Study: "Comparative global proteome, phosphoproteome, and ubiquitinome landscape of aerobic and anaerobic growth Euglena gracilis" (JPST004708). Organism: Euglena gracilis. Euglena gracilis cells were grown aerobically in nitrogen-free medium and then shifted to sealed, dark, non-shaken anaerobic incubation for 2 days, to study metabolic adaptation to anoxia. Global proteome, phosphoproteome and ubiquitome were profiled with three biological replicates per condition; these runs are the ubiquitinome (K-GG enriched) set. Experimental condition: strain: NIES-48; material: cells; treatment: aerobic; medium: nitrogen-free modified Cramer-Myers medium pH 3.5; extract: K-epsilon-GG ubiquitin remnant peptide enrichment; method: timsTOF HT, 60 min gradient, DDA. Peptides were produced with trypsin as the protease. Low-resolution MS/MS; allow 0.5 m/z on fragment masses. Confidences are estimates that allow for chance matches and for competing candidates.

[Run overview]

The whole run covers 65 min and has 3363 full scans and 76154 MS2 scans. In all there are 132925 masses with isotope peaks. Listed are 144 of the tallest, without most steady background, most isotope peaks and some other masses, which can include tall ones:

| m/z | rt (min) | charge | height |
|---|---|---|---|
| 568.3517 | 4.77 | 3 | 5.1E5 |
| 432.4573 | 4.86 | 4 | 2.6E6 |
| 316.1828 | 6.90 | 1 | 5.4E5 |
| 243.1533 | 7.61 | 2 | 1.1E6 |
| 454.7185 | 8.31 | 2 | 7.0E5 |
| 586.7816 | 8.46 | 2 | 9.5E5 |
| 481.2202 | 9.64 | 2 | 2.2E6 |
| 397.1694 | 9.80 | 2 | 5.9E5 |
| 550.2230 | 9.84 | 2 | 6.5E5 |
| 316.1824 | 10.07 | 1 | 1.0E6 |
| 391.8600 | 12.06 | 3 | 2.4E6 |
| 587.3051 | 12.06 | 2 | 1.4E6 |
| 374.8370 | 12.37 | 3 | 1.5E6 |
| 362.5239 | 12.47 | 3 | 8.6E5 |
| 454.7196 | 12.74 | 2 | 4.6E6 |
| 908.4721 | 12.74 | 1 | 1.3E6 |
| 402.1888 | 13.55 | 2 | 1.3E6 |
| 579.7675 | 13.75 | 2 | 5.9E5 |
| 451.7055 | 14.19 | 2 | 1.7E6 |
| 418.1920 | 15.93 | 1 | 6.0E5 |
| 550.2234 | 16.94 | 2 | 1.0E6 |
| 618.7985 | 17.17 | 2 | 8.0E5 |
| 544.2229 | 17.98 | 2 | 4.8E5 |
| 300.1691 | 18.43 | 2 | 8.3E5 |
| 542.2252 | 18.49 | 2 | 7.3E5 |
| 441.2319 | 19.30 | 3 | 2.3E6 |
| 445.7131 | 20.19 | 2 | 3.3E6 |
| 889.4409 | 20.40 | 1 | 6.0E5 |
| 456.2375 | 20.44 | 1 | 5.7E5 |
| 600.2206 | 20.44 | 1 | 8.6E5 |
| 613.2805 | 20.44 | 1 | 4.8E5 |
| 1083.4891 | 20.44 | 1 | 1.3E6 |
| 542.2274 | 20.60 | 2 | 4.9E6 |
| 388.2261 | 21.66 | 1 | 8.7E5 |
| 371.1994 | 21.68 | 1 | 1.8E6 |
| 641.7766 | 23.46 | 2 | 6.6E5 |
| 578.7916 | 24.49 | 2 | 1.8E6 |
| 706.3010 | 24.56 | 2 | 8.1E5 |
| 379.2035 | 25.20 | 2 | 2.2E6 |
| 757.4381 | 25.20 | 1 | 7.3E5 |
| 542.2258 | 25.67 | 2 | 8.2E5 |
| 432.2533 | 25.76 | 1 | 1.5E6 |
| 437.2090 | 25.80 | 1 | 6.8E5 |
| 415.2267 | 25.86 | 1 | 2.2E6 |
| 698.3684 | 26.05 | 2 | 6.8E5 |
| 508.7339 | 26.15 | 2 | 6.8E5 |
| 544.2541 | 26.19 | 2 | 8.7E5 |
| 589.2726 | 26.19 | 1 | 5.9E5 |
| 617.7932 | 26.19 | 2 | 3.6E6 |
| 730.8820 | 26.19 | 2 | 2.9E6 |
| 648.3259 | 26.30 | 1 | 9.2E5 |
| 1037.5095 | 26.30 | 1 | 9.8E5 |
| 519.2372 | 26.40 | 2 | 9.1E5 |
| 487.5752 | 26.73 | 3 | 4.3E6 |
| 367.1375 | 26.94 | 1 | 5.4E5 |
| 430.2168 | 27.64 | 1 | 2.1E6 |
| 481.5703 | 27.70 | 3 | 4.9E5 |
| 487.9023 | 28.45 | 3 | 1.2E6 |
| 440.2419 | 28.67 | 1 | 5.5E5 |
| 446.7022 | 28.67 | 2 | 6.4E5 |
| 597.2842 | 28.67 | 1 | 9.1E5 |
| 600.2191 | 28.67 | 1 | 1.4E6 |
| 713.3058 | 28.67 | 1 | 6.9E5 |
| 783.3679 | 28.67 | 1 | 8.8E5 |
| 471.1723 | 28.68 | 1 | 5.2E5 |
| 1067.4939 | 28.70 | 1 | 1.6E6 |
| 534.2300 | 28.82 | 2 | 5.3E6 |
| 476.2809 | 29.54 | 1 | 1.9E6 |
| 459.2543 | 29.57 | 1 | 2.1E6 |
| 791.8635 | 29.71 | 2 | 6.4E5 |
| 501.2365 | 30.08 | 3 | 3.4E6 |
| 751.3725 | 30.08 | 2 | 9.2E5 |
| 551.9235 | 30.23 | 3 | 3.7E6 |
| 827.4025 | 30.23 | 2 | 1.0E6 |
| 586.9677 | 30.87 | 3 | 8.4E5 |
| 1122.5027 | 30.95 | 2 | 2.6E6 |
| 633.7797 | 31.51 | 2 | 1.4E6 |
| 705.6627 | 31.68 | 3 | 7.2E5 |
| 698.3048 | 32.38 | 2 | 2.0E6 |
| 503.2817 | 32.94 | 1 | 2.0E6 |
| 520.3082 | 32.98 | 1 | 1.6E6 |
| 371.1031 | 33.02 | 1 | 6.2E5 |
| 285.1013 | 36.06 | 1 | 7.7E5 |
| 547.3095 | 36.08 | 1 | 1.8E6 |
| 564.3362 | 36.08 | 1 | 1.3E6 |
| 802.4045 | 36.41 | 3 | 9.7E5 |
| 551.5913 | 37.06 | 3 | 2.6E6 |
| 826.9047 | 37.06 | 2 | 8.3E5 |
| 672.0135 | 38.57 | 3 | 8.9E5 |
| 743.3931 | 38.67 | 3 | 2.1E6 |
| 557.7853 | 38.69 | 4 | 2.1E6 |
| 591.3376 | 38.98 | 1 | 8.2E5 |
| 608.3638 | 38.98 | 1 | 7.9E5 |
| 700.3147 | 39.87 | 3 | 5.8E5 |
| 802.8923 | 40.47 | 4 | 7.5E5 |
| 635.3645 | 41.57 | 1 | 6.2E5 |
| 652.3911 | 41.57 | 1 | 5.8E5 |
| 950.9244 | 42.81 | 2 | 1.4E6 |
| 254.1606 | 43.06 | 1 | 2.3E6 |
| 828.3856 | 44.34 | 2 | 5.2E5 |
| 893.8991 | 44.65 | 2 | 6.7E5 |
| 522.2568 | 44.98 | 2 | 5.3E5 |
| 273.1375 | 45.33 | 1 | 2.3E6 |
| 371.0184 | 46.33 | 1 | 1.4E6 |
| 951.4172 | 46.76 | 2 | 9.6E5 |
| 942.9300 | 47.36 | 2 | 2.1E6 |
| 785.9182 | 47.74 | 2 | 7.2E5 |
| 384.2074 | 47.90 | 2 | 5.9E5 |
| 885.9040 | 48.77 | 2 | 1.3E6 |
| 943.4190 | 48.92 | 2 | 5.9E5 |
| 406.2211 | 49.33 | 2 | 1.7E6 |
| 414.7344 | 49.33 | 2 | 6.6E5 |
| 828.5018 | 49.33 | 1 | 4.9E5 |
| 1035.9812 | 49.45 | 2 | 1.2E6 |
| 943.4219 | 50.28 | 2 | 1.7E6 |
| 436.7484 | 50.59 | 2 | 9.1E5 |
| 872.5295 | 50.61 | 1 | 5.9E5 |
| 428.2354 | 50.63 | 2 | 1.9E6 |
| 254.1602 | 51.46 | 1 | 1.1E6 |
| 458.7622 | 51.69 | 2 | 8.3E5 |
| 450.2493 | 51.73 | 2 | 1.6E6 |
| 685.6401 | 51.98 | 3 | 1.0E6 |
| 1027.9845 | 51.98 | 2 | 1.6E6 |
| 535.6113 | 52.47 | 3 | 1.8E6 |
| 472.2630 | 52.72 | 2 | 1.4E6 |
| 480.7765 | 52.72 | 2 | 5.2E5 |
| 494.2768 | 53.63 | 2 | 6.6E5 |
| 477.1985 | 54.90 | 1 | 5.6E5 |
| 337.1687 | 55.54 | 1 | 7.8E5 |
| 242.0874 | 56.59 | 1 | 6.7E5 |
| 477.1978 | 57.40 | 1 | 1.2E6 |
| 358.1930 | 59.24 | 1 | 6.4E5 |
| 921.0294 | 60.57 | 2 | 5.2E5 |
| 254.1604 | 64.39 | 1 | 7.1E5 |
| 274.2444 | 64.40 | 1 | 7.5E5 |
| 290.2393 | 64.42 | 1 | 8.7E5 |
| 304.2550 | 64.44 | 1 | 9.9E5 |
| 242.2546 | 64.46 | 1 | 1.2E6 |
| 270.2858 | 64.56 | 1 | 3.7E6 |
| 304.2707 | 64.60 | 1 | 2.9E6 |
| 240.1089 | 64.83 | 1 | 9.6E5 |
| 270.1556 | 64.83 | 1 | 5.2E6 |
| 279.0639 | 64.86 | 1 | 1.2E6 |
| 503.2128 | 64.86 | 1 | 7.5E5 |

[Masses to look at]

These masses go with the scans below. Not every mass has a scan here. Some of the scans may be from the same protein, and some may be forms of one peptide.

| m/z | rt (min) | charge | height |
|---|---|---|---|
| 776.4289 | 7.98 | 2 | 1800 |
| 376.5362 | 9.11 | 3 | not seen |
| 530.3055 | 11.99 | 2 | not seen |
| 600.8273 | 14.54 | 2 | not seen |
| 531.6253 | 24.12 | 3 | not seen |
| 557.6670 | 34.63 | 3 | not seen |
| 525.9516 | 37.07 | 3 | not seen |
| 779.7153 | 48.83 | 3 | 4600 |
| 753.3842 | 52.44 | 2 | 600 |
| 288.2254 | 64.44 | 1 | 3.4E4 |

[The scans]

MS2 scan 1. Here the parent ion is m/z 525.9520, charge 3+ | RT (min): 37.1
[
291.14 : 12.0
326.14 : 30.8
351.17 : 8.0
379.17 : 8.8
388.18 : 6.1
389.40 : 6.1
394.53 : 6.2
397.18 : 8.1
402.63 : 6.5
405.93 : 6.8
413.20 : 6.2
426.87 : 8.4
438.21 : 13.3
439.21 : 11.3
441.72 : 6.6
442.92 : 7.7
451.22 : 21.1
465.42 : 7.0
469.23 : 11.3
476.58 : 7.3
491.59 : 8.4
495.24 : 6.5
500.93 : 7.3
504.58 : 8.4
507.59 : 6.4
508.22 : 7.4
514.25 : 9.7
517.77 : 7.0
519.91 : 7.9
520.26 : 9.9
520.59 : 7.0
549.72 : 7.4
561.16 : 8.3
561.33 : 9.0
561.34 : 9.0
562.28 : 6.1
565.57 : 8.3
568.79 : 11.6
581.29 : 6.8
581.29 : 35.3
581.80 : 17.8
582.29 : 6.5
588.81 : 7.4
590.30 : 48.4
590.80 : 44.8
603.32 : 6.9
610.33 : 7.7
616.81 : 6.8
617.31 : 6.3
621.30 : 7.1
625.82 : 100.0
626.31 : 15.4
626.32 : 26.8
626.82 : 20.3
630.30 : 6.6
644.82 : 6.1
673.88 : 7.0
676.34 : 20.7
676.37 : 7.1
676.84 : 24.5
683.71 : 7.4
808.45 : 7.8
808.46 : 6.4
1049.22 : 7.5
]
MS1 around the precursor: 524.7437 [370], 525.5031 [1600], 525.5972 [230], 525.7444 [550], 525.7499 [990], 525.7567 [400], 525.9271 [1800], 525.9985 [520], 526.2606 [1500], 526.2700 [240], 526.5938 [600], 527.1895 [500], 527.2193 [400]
Leading candidate: [Gln->pyro-Glu]-QLTAELEK[GG]KFSGK, probability 65%; [Gln->pyro-Glu]-QLTAELEKK[GG]FSGK, probability 35%
Fragment annotation (first sequence): {"y(3)": 291.14, "b(3)": 326.14, "y(8)(3+)": 351.17, "b(4)-H2O": 379.17, "b(4)": 397.18, "y(4)": 438.21, "y(7)(2+)": 469.23, "b(5)-H2O": 508.22, "precursor-H2O(3+)": 520.26, "y(9)-H2O(2+)": 581.29, "y(9)(2+)": 590.30, "b(6)-H2O": 621.30, "y(10)(2+)": 625.82, "y(11)(2+)": 676.84, "y(6)": 808.45}

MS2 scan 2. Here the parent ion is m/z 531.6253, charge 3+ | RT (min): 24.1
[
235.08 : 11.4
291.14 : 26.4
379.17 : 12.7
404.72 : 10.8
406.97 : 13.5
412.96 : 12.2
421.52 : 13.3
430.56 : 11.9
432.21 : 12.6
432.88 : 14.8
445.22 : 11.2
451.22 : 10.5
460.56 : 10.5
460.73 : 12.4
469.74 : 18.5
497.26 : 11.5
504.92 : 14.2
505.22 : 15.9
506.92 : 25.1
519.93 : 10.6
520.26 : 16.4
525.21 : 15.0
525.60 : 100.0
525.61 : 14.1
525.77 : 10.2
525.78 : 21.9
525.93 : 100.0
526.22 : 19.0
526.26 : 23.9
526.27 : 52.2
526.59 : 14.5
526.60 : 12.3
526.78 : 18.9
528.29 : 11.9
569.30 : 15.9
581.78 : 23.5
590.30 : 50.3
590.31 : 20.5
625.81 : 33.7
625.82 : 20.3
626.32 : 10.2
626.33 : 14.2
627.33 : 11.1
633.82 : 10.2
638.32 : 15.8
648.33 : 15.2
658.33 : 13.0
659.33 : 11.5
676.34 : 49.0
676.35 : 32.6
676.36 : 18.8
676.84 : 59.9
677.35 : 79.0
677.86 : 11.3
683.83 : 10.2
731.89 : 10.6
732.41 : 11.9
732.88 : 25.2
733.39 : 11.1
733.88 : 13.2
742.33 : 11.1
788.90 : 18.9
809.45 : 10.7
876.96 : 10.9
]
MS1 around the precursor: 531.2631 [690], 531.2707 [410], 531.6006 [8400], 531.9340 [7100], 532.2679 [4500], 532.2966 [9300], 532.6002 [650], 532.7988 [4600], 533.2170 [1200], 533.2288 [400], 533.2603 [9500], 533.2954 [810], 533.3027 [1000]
Leading candidate: QLTAELEK[GG]KFSGK, probability 70%; QLTAELEKK[GG]FSGK, probability 30%
Fragment annotation (first sequence): {"y(3)": 291.14, "y(6)(2+)": 404.72, "y(9)(2+)": 590.30, "y(10)(2+)": 625.81, "y(11)(2+)": 676.84, "y(12)(2+)": 732.88}

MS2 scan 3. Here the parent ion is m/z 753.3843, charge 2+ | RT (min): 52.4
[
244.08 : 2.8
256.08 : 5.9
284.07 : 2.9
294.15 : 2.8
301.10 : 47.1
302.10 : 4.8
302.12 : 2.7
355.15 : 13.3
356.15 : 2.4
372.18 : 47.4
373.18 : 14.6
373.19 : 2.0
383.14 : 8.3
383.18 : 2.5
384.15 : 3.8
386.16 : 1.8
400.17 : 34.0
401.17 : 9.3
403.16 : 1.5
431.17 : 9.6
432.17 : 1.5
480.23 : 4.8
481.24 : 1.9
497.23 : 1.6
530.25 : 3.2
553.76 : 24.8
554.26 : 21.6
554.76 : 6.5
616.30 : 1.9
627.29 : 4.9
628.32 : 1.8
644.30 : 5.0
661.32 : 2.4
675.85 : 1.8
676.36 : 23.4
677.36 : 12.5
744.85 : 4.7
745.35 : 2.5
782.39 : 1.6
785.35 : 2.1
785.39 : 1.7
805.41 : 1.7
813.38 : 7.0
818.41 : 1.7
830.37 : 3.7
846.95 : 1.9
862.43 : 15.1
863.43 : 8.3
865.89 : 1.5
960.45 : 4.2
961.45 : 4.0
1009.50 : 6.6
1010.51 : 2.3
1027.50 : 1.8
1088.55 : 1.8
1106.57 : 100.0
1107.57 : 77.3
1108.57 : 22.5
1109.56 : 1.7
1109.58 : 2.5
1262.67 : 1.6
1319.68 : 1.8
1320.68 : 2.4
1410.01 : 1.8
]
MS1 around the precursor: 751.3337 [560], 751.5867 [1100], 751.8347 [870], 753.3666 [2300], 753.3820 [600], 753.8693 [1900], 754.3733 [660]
Leading candidate: WGGVPFGEPVWFK, probability 99%
Fragment annotation: {"b(2)": 244.08, "b(3)-NH3": 284.07, "y(2)": 294.15, "b(3)": 301.10, "a(4)": 372.18, "b(4)-NH3": 383.14, "b(4)": 400.17, "b(4) M+1": 401.17, "y(3)": 480.23, "y(3) M+1": 481.24, "b(5)": 497.23, "y(9)(2+)": 553.76, "b(6)-NH3": 627.29, "b(6)-NH3 M+1": 628.32, "b(6)": 644.30, "y(5)": 676.36, "y(5) M+1": 677.36, "b(8)-NH3": 813.38, "b(8)": 830.37, "y(7)": 862.43, "y(7) M+1": 863.43, "y(8)": 1009.50, "y(8) M+1": 1010.51, "y(9)-H2O": 1088.55, "y(9)": 1106.57, "y(9) M+1": 1107.57}

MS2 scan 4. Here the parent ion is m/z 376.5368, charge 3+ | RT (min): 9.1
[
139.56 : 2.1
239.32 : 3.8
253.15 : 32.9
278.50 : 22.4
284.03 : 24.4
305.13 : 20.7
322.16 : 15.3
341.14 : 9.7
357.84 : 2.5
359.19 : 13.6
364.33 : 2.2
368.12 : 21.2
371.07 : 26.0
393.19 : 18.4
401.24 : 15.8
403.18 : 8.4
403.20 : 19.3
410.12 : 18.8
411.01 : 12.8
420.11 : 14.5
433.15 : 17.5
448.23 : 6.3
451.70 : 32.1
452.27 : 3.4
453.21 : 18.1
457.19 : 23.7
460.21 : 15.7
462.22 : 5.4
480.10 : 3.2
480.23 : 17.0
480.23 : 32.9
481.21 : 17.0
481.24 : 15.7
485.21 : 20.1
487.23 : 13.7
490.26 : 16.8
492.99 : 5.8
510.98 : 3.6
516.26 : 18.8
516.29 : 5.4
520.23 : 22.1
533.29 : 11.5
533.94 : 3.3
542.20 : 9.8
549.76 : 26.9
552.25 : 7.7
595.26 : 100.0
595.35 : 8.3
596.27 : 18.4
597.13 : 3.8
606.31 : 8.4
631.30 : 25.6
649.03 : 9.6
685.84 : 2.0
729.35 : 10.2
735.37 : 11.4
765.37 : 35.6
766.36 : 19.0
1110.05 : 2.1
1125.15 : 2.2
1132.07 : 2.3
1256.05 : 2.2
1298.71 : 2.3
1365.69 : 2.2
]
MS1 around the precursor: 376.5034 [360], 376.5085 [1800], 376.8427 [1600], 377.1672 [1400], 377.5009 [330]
Leading candidate: KPHGIDSAFR, probability 99%
Fragment annotation: {"y(2)-NH3": 305.13, "y(2)": 322.16, "b(7)-H2O(2+)": 359.19, "b(7)(2+)": 368.12, "y(3)": 393.19, "b(4)-NH3": 403.20, "b(4)": 420.11, "y(8)(2+)": 451.70, "y(4)-H2O": 462.22, "y(4)": 480.23, "b(5)-NH3": 516.26, "b(5)": 533.29, "y(5)": 595.26, "b(6)-NH3": 631.30, "b(7)": 735.37, "y(7)": 765.37, "y(7) M+1": 766.36}

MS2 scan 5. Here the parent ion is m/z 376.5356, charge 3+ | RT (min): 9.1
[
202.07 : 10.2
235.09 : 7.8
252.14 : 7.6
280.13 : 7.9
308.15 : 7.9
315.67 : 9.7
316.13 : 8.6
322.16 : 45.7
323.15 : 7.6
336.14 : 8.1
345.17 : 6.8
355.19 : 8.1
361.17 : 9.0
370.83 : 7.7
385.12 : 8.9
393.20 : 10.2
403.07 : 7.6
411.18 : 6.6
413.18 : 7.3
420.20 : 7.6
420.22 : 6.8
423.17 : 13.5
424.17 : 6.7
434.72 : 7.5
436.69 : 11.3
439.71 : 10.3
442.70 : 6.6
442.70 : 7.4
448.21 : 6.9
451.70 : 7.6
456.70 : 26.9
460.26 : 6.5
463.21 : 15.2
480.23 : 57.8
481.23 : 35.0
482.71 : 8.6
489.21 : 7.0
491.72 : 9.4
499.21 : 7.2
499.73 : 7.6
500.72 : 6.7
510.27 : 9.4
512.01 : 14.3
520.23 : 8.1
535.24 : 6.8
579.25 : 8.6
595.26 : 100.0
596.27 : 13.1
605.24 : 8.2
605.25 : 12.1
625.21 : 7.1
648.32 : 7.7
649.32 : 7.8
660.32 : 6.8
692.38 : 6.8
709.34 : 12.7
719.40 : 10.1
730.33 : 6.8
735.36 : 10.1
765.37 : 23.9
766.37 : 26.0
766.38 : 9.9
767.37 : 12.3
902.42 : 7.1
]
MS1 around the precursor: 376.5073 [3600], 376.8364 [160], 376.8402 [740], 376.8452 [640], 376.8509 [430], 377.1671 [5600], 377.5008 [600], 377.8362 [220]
The same precursor as scan 4 and at about the same time. Recurring here: that scan's b(4), b(7), y(2), y(3), y(4), y(5), y(7) and y(8)(2+).
Leading candidate: KPHGIDSAFR, probability 99%
Fragment annotation: {"b(6)-H2O(2+)": 315.67, "y(2)": 322.16, "b(3)-H2O": 345.17, "y(3)": 393.20, "b(4)": 420.20, "y(8)(2+)": 451.70, "y(4)-NH3": 463.21, "y(4)": 480.23, "y(5)": 595.26, "y(5) M+1": 596.27, "b(6)": 648.32, "b(7)": 735.36, "y(7)": 765.37, "y(8)": 902.42}

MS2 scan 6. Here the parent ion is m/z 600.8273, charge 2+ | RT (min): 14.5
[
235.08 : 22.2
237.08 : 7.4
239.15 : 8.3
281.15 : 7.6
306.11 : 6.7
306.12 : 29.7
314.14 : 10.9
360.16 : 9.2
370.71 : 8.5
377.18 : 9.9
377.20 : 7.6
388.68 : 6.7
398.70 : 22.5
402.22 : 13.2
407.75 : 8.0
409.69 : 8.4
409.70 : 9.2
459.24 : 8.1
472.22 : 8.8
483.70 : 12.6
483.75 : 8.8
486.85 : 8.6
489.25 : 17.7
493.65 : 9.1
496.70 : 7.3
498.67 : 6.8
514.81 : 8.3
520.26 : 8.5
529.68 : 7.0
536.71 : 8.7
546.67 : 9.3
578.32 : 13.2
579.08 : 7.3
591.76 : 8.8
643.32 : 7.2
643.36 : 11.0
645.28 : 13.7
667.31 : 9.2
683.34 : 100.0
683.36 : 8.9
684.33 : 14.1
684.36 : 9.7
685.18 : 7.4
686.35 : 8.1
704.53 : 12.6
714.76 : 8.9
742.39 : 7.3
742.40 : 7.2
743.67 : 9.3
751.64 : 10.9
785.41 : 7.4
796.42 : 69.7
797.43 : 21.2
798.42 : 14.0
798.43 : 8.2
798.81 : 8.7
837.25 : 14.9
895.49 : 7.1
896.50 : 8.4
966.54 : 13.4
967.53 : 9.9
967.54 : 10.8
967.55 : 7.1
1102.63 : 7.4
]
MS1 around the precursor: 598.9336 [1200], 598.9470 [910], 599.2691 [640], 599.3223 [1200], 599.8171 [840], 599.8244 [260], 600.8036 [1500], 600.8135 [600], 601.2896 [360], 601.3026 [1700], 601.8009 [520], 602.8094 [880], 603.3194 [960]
Leading candidate: YAAVIGHSVGAR, probability 99%
Fragment annotation: {"b(2)": 235.08, "b(3)": 306.12, "a(4)": 377.18, "y(8)(2+)": 398.70, "y(4)": 402.22, "y(5)-NH3": 472.22, "y(10)(2+)": 483.75, "y(5)": 489.25, "precursor-H2O(2+)": 591.76, "y(7)": 683.34, "y(8)": 796.42, "y(8) M+1": 797.43, "y(9)": 895.49, "y(10)": 966.54, "y(10) M+1": 967.53}

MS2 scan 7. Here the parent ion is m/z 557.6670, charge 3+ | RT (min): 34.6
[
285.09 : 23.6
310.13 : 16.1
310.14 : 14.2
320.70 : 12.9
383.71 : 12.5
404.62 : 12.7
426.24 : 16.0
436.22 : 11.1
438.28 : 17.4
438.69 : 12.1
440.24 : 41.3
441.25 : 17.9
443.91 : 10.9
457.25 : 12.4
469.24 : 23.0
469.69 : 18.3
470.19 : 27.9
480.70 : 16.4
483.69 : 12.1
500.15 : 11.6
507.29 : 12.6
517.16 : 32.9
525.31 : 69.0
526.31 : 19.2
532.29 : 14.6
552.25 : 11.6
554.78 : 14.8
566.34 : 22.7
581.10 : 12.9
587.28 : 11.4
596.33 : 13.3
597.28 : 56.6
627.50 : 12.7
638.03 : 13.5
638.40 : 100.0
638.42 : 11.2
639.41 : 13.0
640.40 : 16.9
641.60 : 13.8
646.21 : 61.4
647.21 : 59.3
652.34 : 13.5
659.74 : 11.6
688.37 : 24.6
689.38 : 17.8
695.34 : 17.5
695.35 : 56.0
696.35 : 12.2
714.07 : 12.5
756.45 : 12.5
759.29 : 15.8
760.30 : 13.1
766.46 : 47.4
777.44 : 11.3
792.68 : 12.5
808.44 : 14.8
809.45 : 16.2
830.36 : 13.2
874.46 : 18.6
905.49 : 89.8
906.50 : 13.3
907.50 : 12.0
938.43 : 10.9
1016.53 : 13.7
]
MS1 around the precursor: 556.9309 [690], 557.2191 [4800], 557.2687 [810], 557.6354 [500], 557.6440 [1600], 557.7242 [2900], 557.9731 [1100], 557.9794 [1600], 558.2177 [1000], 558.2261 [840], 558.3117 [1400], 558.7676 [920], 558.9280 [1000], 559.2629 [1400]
Leading candidate: SLKPVLQPLYVNTAK, probability 99%
Fragment annotation: {"b(7)(2+)": 383.71, "y(7)(2+)": 404.62, "b(4)": 426.24, "b(5)-H2O": 507.29, "y(9)(2+)": 517.16, "b(5)": 525.31, "b(5) M+1": 526.31, "y(5)": 532.29, "b(6)": 638.40, "y(6)": 695.35, "y(6) M+1": 696.35, "b(7)": 766.46, "y(14)(2+)": 792.68, "y(7)": 808.44, "y(8)": 905.49, "y(8) M+1": 906.50}

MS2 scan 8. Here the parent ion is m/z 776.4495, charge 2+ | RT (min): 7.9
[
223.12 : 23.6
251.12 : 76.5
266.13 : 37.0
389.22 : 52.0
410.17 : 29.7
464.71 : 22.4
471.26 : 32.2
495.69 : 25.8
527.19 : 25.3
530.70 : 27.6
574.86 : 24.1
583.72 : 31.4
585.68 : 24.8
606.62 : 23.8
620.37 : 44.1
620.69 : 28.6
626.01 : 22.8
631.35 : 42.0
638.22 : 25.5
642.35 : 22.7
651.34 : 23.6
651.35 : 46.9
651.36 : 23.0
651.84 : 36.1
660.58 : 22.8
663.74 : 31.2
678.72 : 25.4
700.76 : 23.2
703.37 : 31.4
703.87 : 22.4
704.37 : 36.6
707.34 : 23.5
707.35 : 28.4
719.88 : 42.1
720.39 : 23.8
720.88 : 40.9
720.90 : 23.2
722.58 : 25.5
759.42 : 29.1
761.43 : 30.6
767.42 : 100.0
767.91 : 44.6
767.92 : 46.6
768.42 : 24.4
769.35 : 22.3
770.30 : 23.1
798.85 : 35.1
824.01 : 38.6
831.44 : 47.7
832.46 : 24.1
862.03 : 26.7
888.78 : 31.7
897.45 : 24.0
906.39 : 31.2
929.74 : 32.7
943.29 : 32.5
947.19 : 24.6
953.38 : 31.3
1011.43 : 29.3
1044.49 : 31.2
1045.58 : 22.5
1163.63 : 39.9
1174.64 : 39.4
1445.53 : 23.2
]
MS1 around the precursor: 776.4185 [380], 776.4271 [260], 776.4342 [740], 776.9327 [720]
Leading candidate: IHKQLTAELEKK[GG], probability 75%; IHKQLTAELEK[GG]K, probability 25%
Fragment annotation (first sequence): {"a(2)": 223.12, "b(2)": 251.12, "y(2)": 389.22, "b(5)": 620.37, "y(4)": 631.35, "y(10)-H2O(2+)": 642.35, "y(10)(2+)": 651.35, "b(6)-H2O": 703.37, "b(6)-NH3": 704.37, "y(11)(2+)": 719.88, "precursor-H2O(2+)": 767.42, "y(6)": 831.44, "y(6) M+1": 832.46, "y(8)": 1045.58, "b(10)": 1163.63}

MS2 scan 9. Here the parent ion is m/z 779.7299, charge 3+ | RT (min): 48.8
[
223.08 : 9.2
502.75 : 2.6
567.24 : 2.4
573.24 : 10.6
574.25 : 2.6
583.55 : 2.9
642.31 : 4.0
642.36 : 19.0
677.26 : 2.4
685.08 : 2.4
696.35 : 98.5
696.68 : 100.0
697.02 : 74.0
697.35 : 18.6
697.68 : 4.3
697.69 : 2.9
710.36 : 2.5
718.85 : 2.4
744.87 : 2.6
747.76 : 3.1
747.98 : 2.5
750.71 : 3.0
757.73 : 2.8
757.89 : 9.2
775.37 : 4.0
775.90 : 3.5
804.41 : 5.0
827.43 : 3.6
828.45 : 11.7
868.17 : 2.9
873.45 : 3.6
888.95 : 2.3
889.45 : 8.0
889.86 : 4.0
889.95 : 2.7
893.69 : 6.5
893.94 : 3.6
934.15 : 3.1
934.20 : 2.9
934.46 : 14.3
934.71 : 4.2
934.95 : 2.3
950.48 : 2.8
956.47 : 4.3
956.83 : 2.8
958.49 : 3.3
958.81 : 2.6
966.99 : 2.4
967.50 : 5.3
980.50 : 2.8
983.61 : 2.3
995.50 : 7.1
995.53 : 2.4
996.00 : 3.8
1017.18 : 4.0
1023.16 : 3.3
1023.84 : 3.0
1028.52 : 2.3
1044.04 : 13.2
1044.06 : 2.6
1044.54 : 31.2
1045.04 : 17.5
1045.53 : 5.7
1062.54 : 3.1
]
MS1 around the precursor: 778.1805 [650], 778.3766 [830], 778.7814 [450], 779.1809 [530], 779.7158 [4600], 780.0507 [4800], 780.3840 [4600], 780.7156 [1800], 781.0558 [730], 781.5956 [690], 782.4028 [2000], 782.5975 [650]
Leading candidate: SYPGGVFDPLGLSKDPAAFAEAK, probability 80%
Fragment annotation: {"a(2)": 223.08, "y(21)(3+)": 696.68, "y(15)(2+)": 757.89, "y(8)": 804.41, "y(17)(2+)": 889.45, "y(19)(2+)": 966.99, "y(20)(2+)": 995.50, "y(21)(2+)": 1044.54}

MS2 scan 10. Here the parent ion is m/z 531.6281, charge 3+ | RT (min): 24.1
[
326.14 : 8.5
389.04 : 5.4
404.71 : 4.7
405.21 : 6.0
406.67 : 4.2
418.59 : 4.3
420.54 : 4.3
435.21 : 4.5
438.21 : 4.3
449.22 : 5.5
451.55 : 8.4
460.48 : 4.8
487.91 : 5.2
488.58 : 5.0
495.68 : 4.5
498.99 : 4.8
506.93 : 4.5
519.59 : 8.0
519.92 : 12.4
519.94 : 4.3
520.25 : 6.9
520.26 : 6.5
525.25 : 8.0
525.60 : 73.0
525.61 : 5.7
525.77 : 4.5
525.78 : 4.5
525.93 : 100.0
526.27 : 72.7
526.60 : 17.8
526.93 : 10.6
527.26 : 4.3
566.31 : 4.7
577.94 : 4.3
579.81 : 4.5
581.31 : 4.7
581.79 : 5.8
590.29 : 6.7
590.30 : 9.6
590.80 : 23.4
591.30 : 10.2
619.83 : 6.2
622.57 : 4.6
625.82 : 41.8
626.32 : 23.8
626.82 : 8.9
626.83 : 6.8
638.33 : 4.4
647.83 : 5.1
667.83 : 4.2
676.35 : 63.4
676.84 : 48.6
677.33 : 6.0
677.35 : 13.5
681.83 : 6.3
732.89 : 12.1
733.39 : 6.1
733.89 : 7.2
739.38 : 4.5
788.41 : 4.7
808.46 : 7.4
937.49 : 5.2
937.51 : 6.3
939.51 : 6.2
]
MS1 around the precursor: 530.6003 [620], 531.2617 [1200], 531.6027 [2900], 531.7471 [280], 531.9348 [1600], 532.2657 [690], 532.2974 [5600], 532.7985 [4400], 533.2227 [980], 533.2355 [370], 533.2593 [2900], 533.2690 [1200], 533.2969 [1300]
Leading candidate: QLTAELEK[GG]KFSGK, probability 95%; QLTAELEKK[GG]FSGK, probability 5%
Fragment annotation (first sequence): {"b(3)-NH3": 326.14, "y(4)": 438.21, "y(11)(3+)": 451.55, "y(5)": 566.31, "y(9)(2+)": 590.80, "y(10)(2+)": 625.82, "y(11)(2+)": 676.35, "y(12)(2+)": 732.89, "y(6)": 808.46, "y(7)": 937.51}

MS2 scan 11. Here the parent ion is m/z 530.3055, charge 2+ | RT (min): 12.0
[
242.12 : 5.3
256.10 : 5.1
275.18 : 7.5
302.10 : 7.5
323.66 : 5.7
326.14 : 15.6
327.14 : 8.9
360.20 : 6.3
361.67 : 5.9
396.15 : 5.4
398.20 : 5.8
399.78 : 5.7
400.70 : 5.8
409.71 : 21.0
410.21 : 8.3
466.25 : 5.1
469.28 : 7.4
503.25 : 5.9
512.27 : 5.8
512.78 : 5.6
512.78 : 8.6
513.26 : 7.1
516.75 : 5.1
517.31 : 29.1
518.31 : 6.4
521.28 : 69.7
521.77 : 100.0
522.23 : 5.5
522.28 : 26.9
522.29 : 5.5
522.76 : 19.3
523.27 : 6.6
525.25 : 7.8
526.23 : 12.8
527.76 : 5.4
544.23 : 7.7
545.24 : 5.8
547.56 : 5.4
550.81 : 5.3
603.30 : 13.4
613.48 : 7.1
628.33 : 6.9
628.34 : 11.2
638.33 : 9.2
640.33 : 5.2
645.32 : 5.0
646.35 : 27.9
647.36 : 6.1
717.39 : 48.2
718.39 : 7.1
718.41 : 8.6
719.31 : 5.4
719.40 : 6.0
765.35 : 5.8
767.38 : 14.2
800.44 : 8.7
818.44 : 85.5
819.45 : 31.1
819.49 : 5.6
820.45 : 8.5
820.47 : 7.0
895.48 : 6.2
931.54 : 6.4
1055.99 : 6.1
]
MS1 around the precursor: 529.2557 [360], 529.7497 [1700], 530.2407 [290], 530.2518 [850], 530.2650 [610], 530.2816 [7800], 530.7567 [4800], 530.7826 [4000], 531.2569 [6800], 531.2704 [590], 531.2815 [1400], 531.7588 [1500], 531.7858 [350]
Against scan 10, this peptide measures about 533.27 Da lighter. Shifted by that mass, divided by the ion's charge: that scan's y(6) to 275.18 (y(2) here), y(11)(2+) to 409.71 (y(7)(2+) here), y(12)(2+) to 466.25 (y(8)(2+) here).
Leading candidate: QLTAELEKK, probability 99%
Fragment annotation: {"b(2)": 242.12, "y(2)": 275.18, "y(5)(2+)": 323.66, "b(3)-NH3": 326.14, "b(4)-H2O": 396.15, "y(7)(2+)": 409.71, "y(8)(2+)": 466.25, "y(4)": 517.31, "y(4) M+1": 518.31, "precursor-H2O(2+)": 521.28, "b(5)-H2O": 525.25, "b(5)-NH3": 526.23, "y(5)-H2O or a(6)": 628.34, "b(6)-H2O": 638.33, "y(5)": 646.35, "y(5) M+1": 647.36, "y(6)": 717.39, "y(6) M+1": 718.39, "b(7)-H2O": 767.38, "y(7)-H2O": 800.44, "y(7)": 818.44, "y(7) M+1": 819.45, "b(8)-H2O": 895.48, "y(8)": 931.54}

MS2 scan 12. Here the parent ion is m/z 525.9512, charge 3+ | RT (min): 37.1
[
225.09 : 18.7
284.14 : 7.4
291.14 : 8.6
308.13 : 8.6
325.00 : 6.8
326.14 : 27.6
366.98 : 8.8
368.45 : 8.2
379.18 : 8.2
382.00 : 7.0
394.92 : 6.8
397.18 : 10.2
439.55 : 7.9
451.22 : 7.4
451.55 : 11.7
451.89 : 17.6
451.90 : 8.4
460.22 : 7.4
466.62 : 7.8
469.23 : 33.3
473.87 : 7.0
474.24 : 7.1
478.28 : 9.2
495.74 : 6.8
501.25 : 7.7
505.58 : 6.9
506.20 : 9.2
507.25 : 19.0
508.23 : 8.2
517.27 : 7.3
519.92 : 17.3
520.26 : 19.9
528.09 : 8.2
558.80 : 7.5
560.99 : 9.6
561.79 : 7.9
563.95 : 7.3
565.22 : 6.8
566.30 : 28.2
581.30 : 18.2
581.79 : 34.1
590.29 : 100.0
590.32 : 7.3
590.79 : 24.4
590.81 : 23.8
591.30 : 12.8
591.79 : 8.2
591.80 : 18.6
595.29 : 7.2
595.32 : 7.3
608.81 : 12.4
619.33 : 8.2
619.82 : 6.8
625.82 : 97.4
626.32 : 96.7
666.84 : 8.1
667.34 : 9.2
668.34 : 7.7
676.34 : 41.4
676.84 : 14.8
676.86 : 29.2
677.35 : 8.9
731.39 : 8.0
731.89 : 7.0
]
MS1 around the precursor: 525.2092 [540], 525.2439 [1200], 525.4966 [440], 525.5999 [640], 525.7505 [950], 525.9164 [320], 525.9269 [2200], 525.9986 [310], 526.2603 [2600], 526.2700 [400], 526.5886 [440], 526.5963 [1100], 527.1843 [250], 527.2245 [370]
Relative to scan 10, this peptide measures about 17.03 Da lighter. The peaks in common include that scan's y(5), y(10)(2+) and y(11)(2+).
Leading candidate: [Gln->pyro-Glu]-QLTAELEK[GG]KFSGK, probability 95%
Fragment annotation: {"b(2)": 225.09, "y(3)": 291.14, "b(3)-H2O": 308.13, "b(3)": 326.14, "b(4)-H2O": 379.18, "b(4)": 397.18, "y(7)(2+)": 469.23, "precursor-H2O(3+)": 520.26, "y(5)": 566.30, "y(9)(2+)": 590.29, "y(10)(2+)": 625.82, "y(11)(2+)": 676.34}

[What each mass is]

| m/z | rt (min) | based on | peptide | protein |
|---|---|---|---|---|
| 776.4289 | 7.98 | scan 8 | IHKQLTAELEKK[GG] (site uncertain) | 40S ribosomal protein S7 (A0A7L5NT10) |
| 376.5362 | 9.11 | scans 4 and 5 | KPHGIDSAFR | Large ribosomal subunit protein eL32 (A0A7L5NU91) |
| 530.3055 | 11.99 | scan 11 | QLTAELEKK | 40S ribosomal protein S7 (A0A7L5NT10) |
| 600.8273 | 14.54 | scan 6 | YAAVIGHSVGAR | Large ribosomal subunit protein eL32 (A0A7L5NU91) |
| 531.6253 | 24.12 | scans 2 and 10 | QLTAELEK[GG]KFSGK (site uncertain) | 40S ribosomal protein S7 (A0A7L5NT10) |
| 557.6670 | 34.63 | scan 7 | SLKPVLQPLYVNTAK | 40S ribosomal protein S7 (A0A7L5NT10) |
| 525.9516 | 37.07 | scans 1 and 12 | [Gln->pyro-Glu]-QLTAELEK[GG]KFSGK | 40S ribosomal protein S7 (A0A7L5NT10) |
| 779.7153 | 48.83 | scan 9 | SYPGGVFDPLGLSKDPAAFAEAK (uncertain) | LHCPII, if the peptide is right |
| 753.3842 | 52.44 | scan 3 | WGGVPFGEPVWFK | LHCPII |
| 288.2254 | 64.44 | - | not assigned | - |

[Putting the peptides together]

- Scans 1, 2, 7, 8, 10, 11 and 12: 4 peptides of 40S ribosomal protein S7 (A0A7L5NT10, Euglena gracilis). These scans cover residues 41-55 and 81-96 of its 200 residues.
- Scans 4, 5 and 6: 2 peptides of Large ribosomal subunit protein eL32 (A0A7L5NU91, Euglena gracilis). These scans cover residues 41-50 and 99-110 of its 139 residues.